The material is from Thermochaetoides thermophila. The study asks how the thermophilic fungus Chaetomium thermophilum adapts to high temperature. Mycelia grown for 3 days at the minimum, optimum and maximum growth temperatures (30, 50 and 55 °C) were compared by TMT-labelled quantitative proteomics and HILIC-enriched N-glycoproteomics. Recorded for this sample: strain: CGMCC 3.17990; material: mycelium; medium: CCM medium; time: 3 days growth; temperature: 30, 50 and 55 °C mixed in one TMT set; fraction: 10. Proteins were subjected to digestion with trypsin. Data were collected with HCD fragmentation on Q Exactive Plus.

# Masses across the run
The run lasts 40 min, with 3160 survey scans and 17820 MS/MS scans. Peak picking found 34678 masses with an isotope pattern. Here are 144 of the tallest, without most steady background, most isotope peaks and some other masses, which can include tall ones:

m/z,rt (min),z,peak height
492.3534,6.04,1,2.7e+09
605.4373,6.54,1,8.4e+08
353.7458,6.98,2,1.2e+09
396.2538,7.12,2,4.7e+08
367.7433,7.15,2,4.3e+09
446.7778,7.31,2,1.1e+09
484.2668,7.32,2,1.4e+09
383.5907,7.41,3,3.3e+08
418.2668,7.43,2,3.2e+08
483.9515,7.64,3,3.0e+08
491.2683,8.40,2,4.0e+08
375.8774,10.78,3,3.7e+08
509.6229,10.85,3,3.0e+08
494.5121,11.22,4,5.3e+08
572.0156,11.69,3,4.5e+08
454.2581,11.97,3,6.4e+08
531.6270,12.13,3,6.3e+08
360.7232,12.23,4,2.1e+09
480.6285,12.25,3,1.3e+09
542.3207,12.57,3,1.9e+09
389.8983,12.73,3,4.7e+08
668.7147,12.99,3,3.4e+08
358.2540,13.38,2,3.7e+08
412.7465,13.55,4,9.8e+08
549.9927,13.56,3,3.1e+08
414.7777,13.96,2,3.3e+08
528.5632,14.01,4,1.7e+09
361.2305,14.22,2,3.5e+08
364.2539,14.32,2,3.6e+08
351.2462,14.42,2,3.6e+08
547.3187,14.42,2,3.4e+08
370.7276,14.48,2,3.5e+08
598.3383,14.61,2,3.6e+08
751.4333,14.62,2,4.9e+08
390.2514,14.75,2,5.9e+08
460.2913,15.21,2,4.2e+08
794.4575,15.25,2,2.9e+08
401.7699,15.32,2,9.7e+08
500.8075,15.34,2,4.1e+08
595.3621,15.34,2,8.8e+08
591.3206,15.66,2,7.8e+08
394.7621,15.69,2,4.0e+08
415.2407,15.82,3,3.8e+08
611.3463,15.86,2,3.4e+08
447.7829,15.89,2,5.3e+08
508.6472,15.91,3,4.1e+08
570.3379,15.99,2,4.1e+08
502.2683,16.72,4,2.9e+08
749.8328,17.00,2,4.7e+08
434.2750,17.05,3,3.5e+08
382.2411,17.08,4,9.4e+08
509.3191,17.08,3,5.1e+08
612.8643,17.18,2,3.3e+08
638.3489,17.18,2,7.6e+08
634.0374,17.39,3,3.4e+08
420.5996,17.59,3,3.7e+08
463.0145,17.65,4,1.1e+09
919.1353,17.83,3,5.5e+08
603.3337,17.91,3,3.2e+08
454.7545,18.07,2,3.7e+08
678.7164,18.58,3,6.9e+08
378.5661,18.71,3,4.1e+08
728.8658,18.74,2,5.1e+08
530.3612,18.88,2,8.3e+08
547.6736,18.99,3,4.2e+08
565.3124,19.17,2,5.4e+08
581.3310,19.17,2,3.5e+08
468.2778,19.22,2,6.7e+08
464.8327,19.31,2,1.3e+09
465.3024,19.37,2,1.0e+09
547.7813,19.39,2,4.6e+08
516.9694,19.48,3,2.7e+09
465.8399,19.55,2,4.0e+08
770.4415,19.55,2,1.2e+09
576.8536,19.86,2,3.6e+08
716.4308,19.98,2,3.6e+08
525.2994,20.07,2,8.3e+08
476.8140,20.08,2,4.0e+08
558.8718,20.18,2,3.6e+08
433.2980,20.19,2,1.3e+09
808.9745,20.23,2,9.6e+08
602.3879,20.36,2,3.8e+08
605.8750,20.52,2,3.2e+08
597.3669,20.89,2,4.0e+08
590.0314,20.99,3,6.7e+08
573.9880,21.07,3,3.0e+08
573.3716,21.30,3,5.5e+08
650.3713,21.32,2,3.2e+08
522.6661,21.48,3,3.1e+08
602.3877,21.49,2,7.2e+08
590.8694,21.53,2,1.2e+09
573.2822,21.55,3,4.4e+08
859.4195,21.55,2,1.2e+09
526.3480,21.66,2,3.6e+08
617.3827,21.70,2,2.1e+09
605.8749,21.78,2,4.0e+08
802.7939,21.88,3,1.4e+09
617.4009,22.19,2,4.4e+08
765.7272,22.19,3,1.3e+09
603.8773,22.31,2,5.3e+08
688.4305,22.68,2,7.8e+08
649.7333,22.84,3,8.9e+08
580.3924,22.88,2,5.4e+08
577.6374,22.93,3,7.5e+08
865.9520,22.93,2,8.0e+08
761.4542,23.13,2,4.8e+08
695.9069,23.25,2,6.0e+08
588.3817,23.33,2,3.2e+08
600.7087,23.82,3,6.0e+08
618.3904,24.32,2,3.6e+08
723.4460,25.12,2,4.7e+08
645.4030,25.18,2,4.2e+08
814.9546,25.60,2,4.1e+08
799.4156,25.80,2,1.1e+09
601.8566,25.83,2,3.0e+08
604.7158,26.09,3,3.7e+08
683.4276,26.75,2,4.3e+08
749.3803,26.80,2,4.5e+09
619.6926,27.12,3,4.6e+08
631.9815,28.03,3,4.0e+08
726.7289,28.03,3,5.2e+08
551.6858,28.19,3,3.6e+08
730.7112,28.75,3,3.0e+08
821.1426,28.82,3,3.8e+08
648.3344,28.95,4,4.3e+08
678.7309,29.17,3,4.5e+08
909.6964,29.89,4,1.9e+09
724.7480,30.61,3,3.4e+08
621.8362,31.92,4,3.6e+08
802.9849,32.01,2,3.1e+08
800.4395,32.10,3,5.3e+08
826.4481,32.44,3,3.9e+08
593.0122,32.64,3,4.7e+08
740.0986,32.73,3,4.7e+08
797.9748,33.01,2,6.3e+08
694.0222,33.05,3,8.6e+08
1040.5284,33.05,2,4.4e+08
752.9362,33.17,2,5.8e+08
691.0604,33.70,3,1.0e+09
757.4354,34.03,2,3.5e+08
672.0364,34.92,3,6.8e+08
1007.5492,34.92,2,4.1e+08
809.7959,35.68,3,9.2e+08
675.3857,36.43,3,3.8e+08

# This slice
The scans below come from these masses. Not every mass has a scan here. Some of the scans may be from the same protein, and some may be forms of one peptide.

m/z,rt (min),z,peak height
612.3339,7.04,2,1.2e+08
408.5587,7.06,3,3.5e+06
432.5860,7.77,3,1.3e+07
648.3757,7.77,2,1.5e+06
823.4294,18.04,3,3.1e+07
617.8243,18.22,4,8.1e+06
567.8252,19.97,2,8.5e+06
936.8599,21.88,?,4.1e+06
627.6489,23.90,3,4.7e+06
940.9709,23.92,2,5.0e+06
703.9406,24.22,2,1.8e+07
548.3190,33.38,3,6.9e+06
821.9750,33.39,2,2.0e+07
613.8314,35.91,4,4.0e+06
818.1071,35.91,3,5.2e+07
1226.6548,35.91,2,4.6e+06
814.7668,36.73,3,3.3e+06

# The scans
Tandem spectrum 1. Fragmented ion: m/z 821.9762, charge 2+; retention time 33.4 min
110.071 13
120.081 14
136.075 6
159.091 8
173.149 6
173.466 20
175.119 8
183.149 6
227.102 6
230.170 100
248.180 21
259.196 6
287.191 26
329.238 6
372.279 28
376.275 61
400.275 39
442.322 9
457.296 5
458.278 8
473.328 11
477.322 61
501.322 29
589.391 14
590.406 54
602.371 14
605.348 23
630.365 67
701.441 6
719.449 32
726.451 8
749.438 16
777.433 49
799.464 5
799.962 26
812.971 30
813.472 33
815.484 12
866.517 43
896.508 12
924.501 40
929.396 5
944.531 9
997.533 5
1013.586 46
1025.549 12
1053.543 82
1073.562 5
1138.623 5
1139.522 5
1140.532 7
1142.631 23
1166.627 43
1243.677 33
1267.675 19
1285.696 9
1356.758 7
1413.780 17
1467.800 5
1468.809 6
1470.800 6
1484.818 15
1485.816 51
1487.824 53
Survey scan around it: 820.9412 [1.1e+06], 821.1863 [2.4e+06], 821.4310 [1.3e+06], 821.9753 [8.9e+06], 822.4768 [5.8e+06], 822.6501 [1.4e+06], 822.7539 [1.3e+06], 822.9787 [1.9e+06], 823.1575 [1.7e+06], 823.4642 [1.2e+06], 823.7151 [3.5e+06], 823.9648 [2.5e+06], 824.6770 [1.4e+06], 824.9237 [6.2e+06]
Labelled peaks:
- 376.28: y_1
- 477.32: y_2
- 590.41: y_3
- 719.45: y_4
- 866.52: y_5
- 1013.59: y_6
- 1142.63: y_7
- 1243.68: y_8
- 1356.76: y_9
- 287.19: b_1
- 400.28: b_2
- 501.32: b_3
- 630.37: b_4
- 777.43: b_5
- 924.50: b_6
- 1053.54: b_7
- 1166.63: b_8
- 1267.68: b_9
- 701.44: y_4-H2O
- 259.20: a_1
- 372.28: a_2
- 473.33: a_3
- 602.37: a_4
- 749.44: a_5
- 896.51: a_6
- 1025.55: a_7
- 812.97: p-H2O++
- 120.08: immonium F
- 230.17: cleaved tag
- 813.47: p-H2O++ iso1
Sequence: [+229.1629]-GLTEFFEITK[+229.1629]
Conf.: 0.99
Source protein: GTP-binding protein (CTHT_0024310, G0S5C4, Chaetomium thermophilum)

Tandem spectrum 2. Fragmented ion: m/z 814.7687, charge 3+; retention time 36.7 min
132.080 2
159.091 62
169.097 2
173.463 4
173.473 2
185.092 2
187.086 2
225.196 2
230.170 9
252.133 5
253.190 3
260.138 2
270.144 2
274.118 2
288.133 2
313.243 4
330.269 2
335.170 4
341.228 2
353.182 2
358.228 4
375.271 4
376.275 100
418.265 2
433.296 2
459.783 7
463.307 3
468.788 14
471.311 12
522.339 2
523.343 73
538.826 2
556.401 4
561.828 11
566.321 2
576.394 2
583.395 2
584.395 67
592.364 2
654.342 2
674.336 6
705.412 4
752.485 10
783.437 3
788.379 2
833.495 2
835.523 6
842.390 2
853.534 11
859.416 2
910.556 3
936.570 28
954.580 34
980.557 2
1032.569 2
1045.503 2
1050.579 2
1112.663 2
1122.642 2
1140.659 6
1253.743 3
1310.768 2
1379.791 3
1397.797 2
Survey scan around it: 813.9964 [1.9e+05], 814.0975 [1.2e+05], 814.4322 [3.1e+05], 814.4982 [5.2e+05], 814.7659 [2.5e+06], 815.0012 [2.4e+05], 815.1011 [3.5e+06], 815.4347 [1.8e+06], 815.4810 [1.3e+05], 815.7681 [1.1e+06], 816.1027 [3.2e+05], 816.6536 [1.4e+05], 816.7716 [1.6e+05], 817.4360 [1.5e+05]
Labelled peaks:
- 376.28: y_1
- 523.34: y_2
- 674.34: y_3
- 788.38: y_4
- 859.42: y_5
- 1045.50: y_6
- 358.23: b_1
- 471.31: b_2
- 584.40: b_3
- 752.49: b_5
- 853.53: b_6
- 954.58: b_7
- 1140.66: b_8
- 1253.74: b_9
- 1310.77: b_10
- 1397.80: b_11
- 842.39: y_5-NH3
- 835.52: b_6-H2O
- 936.57: b_7-H2O
- 1122.64: b_8-H2O
- 1379.79: b_11-H2O
- 556.40: a_3
- 1112.66: a_8
- 169.10: int. PA
- 252.13: int. PAT-H2O
- 260.14: int. TW-CO
- 270.14: int. PAT
- 274.12: int. SW
- 288.13: int. TW
- 159.09: immonium W
- 230.17: cleaved tag
Sequence: [+229.1629]-QLIPATTWLGSWANC[+47.9847]FK[+229.1629]
Conf.: 0.90
Source protein: Putative transporter protein (CTHT_0019260, G0S312, Chaetomium thermophilum)

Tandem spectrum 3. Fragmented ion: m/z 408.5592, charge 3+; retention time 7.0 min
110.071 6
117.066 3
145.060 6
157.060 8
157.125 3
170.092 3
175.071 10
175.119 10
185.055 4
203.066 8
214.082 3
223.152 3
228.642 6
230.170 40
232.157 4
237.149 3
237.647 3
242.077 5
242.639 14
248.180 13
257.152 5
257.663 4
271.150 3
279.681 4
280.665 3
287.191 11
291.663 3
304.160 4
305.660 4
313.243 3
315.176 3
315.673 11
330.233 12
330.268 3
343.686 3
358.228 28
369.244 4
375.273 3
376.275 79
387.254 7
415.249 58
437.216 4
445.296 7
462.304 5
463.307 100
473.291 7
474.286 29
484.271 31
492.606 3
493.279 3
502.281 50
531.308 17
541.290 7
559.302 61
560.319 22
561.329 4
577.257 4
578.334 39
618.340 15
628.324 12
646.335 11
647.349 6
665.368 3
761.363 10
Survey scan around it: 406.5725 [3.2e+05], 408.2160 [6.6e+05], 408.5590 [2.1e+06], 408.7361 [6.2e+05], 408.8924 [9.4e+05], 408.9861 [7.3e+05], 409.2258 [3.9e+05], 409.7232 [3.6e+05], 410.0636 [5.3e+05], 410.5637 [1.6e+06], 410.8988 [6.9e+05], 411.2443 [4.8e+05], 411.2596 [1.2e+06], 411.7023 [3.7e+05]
Labelled peaks:
- 376.28: y_1
- 463.31: y_2
- 232.16: y_2++
- 578.33: y_3
- 665.37: y_4
- 287.19: b_1
- 358.23: b_2
- 415.25: b_3
- 502.28: b_4
- 559.30: b_5
- 646.34: b_6
- 761.36: b_7
- 445.30: y_2-H2O
- 223.15: y_2-H2O++
- 560.32: y_3-H2O
- 280.67: y_3-H2O++
- 647.35: y_4-H2O
- 484.27: b_4-H2O
- 541.29: b_5-H2O
- 628.32: b_6-H2O
- 330.23: a_2
- 387.25: a_3
- 474.29: a_4
- 531.31: a_5
- 618.34: a_6
- 117.07: int. GS-CO
- 145.06: int. GS
- 175.07: int. SD-CO
- 185.06: int. SD-H2O
- 203.07: int. SD
- 230.17: cleaved tag
Sequence: [+229.1629]-GAGSGSDSK[+229.1629]
Conf.: 0.99
Source protein: Putative transporter protein (CTHT_0019260, G0S312, Chaetomium thermophilum)

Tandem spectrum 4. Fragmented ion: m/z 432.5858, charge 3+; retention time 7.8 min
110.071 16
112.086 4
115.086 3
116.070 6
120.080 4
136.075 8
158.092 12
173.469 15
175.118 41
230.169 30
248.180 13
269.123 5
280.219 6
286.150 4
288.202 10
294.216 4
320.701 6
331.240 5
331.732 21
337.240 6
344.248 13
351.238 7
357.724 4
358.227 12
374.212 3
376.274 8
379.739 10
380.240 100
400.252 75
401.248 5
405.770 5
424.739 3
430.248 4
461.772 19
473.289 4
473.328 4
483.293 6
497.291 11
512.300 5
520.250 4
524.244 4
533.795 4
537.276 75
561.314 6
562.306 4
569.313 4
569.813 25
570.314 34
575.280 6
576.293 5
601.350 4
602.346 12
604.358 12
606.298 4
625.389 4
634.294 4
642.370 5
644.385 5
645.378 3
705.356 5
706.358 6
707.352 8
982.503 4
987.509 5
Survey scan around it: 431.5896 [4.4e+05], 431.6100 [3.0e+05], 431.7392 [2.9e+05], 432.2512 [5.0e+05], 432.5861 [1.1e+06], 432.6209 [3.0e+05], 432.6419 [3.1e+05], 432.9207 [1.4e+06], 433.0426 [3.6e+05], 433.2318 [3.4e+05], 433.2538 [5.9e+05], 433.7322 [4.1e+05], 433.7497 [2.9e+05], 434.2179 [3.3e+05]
Labelled peaks:
- 175.12: y_1
- 374.21: y_3
- 537.28: y_4
- 294.22: b_1++
- 380.24: b_3++
- 461.77: b_4++
- 497.29: b_5++
- 561.31: b_6++
- 158.09: y_1-NH3
- 286.15: y_2-NH3
- 520.25: y_4-NH3
- 112.09: immonium R-NH3
- 136.08: immonium Y
- 230.17: cleaved tag
Sequence: [+229.1629]-K[+229.1629]GN[+0.9840]YAQR
Conf.: 0.95
Source protein: Histone H2A (CTHT_0048200, G0SAY1, Chaetomium thermophilum)

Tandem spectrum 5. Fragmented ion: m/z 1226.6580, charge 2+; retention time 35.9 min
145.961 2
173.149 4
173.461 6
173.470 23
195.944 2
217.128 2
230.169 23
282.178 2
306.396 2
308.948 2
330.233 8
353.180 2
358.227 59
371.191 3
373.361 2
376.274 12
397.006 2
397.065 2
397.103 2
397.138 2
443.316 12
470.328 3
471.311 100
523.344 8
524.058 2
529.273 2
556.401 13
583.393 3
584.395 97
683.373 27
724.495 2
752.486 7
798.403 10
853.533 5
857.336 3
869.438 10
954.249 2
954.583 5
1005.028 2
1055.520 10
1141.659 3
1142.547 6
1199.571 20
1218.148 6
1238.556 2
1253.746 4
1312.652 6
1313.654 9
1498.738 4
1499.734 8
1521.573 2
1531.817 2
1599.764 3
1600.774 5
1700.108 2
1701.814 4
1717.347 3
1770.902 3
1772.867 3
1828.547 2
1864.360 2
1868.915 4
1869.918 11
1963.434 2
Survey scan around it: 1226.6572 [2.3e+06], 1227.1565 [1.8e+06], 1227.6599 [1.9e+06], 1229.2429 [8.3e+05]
Against scan 2, the neutral mass is about 10.02 Da heavier. Recurring here: that scan's b_2, b_3, b_5, b_6, b_7, b_9, y_1 and y_2. Shifted by that mass: that scan's y_4 to 798.40, y_5 to 869.44, y_6 to 1055.52.
Labelled peaks:
- 376.27: y_1
- 523.34: y_2
- 683.37: y_3
- 798.40: y_4
- 869.44: y_5
- 1055.52: y_6
- 1142.55: y_7
- 1199.57: y_8
- 1312.65: y_9
- 1498.74: y_10
- 1599.76: y_11
- 1868.92: y_14
- 358.23: b_1
- 471.31: b_2
- 584.40: b_3
- 752.49: b_5
- 853.53: b_6
- 954.58: b_7
- 1253.75: b_9
- 330.23: a_1
- 443.32: a_2
- 556.40: a_3
- 724.50: a_5
- 1218.15: p-NH3++
- 282.18: int. IPA
- 371.19: int. PATT
- 230.17: cleaved tag
- 1313.65: y_9 iso1
- 1600.77: y_11 iso1
Sequence: [+229.1629]-QLIPATTWLGSWAN[+0.9840]C[+57.0215]FK[+229.1629]
Conf.: 0.99
Source protein: Putative transporter protein (CTHT_0019260, G0S312, Chaetomium thermophilum)

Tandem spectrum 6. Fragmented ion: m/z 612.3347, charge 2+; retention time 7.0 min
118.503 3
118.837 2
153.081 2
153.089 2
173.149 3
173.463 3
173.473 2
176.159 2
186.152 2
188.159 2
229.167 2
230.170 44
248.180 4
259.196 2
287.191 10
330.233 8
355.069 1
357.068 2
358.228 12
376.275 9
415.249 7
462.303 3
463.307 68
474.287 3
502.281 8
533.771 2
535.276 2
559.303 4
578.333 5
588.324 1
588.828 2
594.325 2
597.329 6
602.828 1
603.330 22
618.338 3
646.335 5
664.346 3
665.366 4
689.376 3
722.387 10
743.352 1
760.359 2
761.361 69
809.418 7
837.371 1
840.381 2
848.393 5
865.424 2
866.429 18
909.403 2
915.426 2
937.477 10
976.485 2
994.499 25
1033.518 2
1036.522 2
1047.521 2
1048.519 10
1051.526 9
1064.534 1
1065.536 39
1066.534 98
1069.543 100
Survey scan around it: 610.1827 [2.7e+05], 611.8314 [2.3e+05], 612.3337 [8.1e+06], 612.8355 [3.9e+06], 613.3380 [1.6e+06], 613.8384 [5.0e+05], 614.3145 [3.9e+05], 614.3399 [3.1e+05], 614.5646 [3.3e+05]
Same neutral mass as scan 3, at another charge and at about the same time. The peaks in common include scan 3's b_4, b_5, b_6, b_7, y_1, y_2, y_3 and y_4.
Labelled peaks:
- 376.28: y_1
- 463.31: y_2
- 578.33: y_3
- 665.37: y_4
- 722.39: y_5
- 809.42: y_6
- 937.48: y_8
- 287.19: b_1
- 358.23: b_2
- 415.25: b_3
- 502.28: b_4
- 559.30: b_5
- 646.34: b_6
- 761.36: b_7
- 848.39: b_8
- 743.35: b_7-H2O
- 259.20: a_1
- 330.23: a_2
- 474.29: a_4
- 618.34: a_6
- 603.33: p-H2O++
- 230.17: cleaved tag
Sequence: [+229.1629]-GAGSGSDSK[+229.1629]
Conf.: 0.99
Source protein: Putative transporter protein (CTHT_0019260, G0S312, Chaetomium thermophilum)

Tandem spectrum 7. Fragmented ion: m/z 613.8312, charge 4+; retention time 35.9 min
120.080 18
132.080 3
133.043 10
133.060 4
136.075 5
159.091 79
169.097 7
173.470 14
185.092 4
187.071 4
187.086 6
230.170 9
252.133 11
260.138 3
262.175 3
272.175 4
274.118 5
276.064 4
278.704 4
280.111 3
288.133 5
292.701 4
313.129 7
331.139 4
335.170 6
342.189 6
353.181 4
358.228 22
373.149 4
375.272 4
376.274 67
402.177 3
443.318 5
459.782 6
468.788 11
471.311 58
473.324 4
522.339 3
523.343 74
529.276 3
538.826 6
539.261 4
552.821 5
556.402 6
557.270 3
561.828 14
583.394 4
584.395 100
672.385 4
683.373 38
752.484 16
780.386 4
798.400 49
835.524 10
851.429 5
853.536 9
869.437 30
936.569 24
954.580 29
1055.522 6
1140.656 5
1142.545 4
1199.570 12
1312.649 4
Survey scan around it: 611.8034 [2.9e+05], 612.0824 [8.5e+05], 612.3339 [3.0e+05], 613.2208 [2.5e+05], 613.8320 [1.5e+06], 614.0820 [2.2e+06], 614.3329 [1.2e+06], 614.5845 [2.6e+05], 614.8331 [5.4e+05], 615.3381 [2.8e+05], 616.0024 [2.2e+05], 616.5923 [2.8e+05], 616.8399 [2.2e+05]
Same neutral mass as scan 5, at another charge and at about the same time. Shared peaks include that scan's y_2, y_3, y_4, y_5, y_6, y_7, y_8 and y_9.
Labelled peaks:
- 376.27: y_1
- 523.34: y_2
- 262.18: y_2++
- 683.37: y_3
- 342.19: y_3++
- 798.40: y_4
- 869.44: y_5
- 1055.52: y_6
- 1142.55: y_7
- 1199.57: y_8
- 1312.65: y_9
- 358.23: b_1
- 471.31: b_2
- 584.40: b_3
- 752.48: b_5
- 853.54: b_6
- 954.58: b_7
- 1140.66: b_8
- 780.39: y_4-H2O
- 835.52: b_6-H2O
- 936.57: b_7-H2O
- 443.32: a_2
- 556.40: a_3
- 169.10: int. PA
- 187.07: int. AN[+0.9840]
- 260.14: int. TW-CO
- 274.12: int. SW
- 276.06: int. N[+0.9840]C[+57.0215]
- 288.13: int. TW
- 313.13: int. GSW-H2O
- 331.14: int. GSW
- 373.15: int. WAN[+0.9840]
- 402.18: int. GSWA
- 557.27: int. PATTW
- 120.08: immonium F
- 133.04: immonium C(cam)
- 159.09: immonium W
- 230.17: cleaved tag
Sequence: [+229.1629]-QLIPATTWLGSWAN[+0.9840]C[+57.0215]FK[+229.1629]
Conf.: 0.99
Source protein: Putative transporter protein (CTHT_0019260, G0S312, Chaetomium thermophilum)

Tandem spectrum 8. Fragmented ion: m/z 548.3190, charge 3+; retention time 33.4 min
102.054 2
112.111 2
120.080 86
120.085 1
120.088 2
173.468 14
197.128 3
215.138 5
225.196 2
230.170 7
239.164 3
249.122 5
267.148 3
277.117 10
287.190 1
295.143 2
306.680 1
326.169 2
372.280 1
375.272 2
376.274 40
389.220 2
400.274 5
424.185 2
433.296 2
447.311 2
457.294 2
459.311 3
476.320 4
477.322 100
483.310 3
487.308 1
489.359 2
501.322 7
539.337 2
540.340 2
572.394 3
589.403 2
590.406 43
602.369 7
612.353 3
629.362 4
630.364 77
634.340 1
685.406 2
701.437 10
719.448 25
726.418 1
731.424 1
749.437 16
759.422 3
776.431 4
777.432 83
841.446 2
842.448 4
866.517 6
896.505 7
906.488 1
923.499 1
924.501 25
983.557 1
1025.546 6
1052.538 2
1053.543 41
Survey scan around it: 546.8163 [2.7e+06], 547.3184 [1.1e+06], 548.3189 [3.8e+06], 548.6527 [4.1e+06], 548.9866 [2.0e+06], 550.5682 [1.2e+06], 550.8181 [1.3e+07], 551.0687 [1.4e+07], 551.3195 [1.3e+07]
Same neutral mass as scan 1, in a different charge state and at about the same time. Shared peaks include scan 1's b_5, b_6, b_7, y_1, y_2, y_3, y_4 and y_5.
Labelled peaks:
- 376.27: y_1
- 477.32: y_2
- 239.16: y_2++
- 590.41: y_3
- 719.45: y_4
- 866.52: y_5
- 287.19: b_1
- 400.27: b_2
- 501.32: b_3
- 630.36: b_4
- 777.43: b_5
- 924.50: b_6
- 1053.54: b_7
- 459.31: y_2-H2O
- 572.39: y_3-H2O
- 701.44: y_4-H2O
- 483.31: b_3-H2O
- 612.35: b_4-H2O
- 759.42: b_5-H2O
- 906.49: b_6-H2O
- 372.28: a_2
- 602.37: a_4
- 749.44: a_5
- 896.51: a_6
- 1025.55: a_7
- 197.13: int. LT-H2O
- 215.14: int. LT
- 249.12: int. EF-CO
- 267.15: int. FF-CO
- 277.12: int. EF
- 295.14: int. FF
- 424.19: int. EFF
- 102.05: immonium E
- 120.08: immonium F
- 230.17: cleaved tag
Sequence: [+229.1629]-GLTEFFEITK[+229.1629]
Conf.: 0.99
Source protein: GTP-binding protein (CTHT_0024310, G0S5C4, Chaetomium thermophilum)

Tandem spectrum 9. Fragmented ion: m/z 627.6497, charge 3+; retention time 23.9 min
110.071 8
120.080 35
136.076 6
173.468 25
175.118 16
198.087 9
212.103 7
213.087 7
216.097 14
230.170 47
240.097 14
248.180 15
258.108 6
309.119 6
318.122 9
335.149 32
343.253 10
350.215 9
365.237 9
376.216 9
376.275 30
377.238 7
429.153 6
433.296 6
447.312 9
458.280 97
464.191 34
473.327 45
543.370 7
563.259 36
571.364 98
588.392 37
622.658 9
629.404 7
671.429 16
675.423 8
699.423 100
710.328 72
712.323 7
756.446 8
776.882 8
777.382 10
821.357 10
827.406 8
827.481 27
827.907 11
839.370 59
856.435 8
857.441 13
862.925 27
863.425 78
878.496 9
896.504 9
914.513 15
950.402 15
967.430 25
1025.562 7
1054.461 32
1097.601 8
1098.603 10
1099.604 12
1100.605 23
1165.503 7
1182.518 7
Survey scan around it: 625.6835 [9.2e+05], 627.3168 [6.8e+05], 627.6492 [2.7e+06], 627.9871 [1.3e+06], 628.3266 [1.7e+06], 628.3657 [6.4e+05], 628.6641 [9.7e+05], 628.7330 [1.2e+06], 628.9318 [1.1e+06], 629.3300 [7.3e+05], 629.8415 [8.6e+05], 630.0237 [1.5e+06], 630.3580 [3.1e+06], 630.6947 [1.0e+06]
Labelled peaks:
- 175.12: y_1
- 335.15: y_2
- 464.19: y_3
- 563.26: y_4
- 710.33: y_5
- 839.37: y_6
- 967.43: y_7
- 1054.46: y_8
- 1182.52: y_9
- 343.25: b_1
- 458.28: b_2
- 571.36: b_3
- 699.42: b_4
- 827.48: b_5
- 914.51: b_6
- 318.12: y_2-NH3
- 821.36: y_6-H2O
- 950.40: y_7-NH3
- 896.50: b_6-H2O
- 543.37: a_3
- 671.43: a_4
- 198.09: int. QS-H2O
- 216.10: int. QS
- 240.10: int. QE-H2O
- 258.11: int. QE
- 120.08: immonium F
- 230.17: cleaved tag
Sequence: [+229.1629]-LDLQQSQEFVEC[+57.0215]R
Conf.: 0.99
Source protein: CTLH domain-containing protein (CTHT_0039350, G0S492, Chaetomium thermophilum)

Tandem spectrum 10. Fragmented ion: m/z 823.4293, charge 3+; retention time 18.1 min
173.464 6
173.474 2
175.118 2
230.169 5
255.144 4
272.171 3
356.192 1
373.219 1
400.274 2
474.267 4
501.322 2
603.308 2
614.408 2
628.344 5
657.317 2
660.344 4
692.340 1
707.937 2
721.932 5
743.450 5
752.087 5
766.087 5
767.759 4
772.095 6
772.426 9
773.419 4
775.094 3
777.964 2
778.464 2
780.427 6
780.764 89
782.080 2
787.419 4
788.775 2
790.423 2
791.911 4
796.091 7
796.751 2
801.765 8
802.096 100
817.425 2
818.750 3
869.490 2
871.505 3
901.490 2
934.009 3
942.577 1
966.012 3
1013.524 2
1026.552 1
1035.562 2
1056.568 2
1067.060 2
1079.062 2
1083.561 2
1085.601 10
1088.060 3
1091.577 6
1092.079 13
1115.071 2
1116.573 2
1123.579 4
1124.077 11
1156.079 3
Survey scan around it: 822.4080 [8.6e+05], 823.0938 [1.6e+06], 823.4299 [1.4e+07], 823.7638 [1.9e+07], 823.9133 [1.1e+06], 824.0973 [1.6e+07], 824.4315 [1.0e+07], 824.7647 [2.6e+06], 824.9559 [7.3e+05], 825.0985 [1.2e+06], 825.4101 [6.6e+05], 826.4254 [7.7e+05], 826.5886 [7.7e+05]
Labelled peaks:
- 175.12: y_1
- 272.17: y_2
- 373.22: y_3
- 474.27: y_4
- 603.31: y_5
- 692.34: y_9++
- 400.27: b_2
- 501.32: b_3
- 614.41: b_4
- 743.45: b_5
- 871.51: b_6
- 1085.60: b_8
- 721.93: b_9++
- 255.14: y_2-NH3
- 356.19: y_3-NH3
- 660.34: y_9-CH4SO++
- 802.10: p-CH4SO+++
- 817.43: p-H2O+++
- 230.17: cleaved tag
Sequence: [+229.1629]-GLTLEQVDK[+229.1629]M[+15.9949]M[+15.9949]EETTPR
Conf.: 0.90
Source protein: Putative transporter protein (CTHT_0019260, G0S312, Chaetomium thermophilum)

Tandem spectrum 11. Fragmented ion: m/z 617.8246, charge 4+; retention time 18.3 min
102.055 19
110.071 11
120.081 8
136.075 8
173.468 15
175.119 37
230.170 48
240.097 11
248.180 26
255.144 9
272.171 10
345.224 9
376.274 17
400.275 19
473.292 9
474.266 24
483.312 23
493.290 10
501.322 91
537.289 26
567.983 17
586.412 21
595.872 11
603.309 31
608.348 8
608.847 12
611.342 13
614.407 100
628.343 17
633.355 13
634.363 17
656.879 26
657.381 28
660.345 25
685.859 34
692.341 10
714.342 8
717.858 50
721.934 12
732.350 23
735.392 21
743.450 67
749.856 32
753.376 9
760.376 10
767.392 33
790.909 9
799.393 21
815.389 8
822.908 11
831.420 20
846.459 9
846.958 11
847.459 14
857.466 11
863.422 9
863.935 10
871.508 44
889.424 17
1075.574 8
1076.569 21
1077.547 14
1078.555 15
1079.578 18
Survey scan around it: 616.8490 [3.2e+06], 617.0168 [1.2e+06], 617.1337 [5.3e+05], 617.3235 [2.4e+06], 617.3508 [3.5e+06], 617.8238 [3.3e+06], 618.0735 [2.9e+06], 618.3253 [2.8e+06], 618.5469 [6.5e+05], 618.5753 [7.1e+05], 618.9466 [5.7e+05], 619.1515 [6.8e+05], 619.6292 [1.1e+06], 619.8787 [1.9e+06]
Same neutral mass as scan 10, in a different charge state and at about the same time. Shared peaks include that scan's b_5, b_6, b_9++, y_1, y_2, y_4, y_5 and y_9++.
Labelled peaks:
- 175.12: y_1
- 272.17: y_2
- 474.27: y_4
- 603.31: y_5
- 732.35: y_6
- 692.34: y_9++
- 749.86: y_10++
- 799.39: y_11++
- 863.42: y_12++
- 400.28: b_2
- 501.32: b_3
- 614.41: b_4
- 743.45: b_5
- 871.51: b_6
- 721.93: b_9++
- 255.14: y_2-NH3
- 714.34: y_6-H2O
- 815.39: y_7-CH4SO
- 660.35: y_9-CH4SO++
- 717.86: y_10-CH4SO++
- 767.39: y_11-CH4SO++
- 831.42: y_12-CH4SO++
- 483.31: b_3-H2O
- 586.41: a_4
- 473.29: int. DK[+229.1629]
- 102.06: immonium E
- 230.17: cleaved tag
Sequence: [+229.1629]-GLTLEQVDK[+229.1629]M[+15.9949]M[+15.9949]EETTPR
Conf.: 0.99
Source protein: Putative transporter protein (CTHT_0019260, G0S312, Chaetomium thermophilum)

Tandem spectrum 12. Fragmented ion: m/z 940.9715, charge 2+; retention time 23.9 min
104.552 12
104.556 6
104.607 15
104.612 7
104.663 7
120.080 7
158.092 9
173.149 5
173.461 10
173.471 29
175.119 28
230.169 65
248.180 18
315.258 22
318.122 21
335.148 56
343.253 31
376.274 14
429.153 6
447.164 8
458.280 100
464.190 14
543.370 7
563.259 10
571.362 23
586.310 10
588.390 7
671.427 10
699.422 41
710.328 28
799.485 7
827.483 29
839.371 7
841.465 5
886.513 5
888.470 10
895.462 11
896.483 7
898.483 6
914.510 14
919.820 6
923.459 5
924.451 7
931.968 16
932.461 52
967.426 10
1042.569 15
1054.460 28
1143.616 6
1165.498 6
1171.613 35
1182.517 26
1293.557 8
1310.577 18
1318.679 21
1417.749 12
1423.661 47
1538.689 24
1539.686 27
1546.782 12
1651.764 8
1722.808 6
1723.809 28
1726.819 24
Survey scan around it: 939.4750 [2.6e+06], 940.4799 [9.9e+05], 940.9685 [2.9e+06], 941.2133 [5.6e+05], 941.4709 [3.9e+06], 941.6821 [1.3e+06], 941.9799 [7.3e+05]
Same neutral mass as scan 9, in a different charge state and at about the same time. The peaks in common include scan 9's y_2, y_3, y_4, y_5, y_6, y_7, y_8 and y_9.
Labelled peaks:
- 175.12: y_1
- 335.15: y_2
- 464.19: y_3
- 563.26: y_4
- 710.33: y_5
- 839.37: y_6
- 967.43: y_7
- 1054.46: y_8
- 1182.52: y_9
- 1310.58: y_10
- 1423.66: y_11
- 1538.69: y_12
- 343.25: b_1
- 458.28: b_2
- 571.36: b_3
- 699.42: b_4
- 827.48: b_5
- 914.51: b_6
- 1042.57: b_7
- 1171.61: b_8
- 1318.68: b_9
- 1417.75: b_10
- 1546.78: b_11
- 158.09: y_1-NH3
- 318.12: y_2-NH3
- 447.16: y_3-NH3
- 1165.50: y_9-NH3
- 1293.56: y_10-NH3
- 315.26: a_1
- 543.37: a_3
- 671.43: a_4
- 799.49: a_5
- 886.51: a_6
- 1143.62: a_8
- 931.97: p-H2O++
- 932.46: p-NH3++
- 120.08: immonium F
- 230.17: cleaved tag
- 1539.69: y_12 iso1
Sequence: [+229.1629]-LDLQQSQEFVEC[+57.0215]R
Conf.: 0.99
Source protein: CTLH domain-containing protein (CTHT_0039350, G0S492, Chaetomium thermophilum)

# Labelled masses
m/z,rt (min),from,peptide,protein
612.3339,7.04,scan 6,[+229.1629]-GAGSGSDSK[+229.1629],Putative transporter protein (G0S312)
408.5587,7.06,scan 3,[+229.1629]-GAGSGSDSK[+229.1629],Putative transporter protein (G0S312)
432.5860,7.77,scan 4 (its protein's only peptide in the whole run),[+229.1629]-K[+229.1629]GN[+0.9840]YAQR,Histone H2A (G0SAY1) (rests on one peptide)
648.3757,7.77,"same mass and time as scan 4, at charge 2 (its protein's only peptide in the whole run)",[+229.1629]-K[+229.1629]GN[+0.9840]YAQR,Histone H2A (G0SAY1) (rests on one peptide)
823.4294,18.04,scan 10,[+229.1629]-GLTLEQVDK[+229.1629]M[+15.9949]M[+15.9949]EETTPR,Putative transporter protein (G0S312)
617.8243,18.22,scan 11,[+229.1629]-GLTLEQVDK[+229.1629]M[+15.9949]M[+15.9949]EETTPR,Putative transporter protein (G0S312)
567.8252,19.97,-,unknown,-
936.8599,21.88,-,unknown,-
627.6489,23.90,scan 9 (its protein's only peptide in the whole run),[+229.1629]-LDLQQSQEFVEC[+57.0215]R,CTLH domain-containing protein (G0S492) (rests on one peptide)
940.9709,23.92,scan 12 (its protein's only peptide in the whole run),[+229.1629]-LDLQQSQEFVEC[+57.0215]R,CTLH domain-containing protein (G0S492) (rests on one peptide)
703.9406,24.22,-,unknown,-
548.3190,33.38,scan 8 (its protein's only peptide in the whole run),[+229.1629]-GLTEFFEITK[+229.1629],GTP-binding protein (G0S5C4) (rests on one peptide)
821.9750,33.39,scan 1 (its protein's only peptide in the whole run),[+229.1629]-GLTEFFEITK[+229.1629],GTP-binding protein (G0S5C4) (rests on one peptide)
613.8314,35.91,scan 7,[+229.1629]-QLIPATTWLGSWAN[+0.9840]C[+57.0215]FK[+229.1629],Putative transporter protein (G0S312)
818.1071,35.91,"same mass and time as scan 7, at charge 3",[+229.1629]-QLIPATTWLGSWAN[+0.9840]C[+57.0215]FK[+229.1629],Putative transporter protein (G0S312)
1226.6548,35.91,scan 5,[+229.1629]-QLIPATTWLGSWAN[+0.9840]C[+57.0215]FK[+229.1629],Putative transporter protein (G0S312)
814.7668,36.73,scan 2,[+229.1629]-QLIPATTWLGSWANC[+47.9847]FK[+229.1629],Putative transporter protein (G0S312)

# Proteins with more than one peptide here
- Scans 2, 3, 5, 6, 7, 10 and 11: 3 peptides of Putative transporter protein (CTHT_0019260, G0S312, Chaetomium thermophilum). These scans cover residues 397-413, 632-648 and 669-677 of its 680 residues.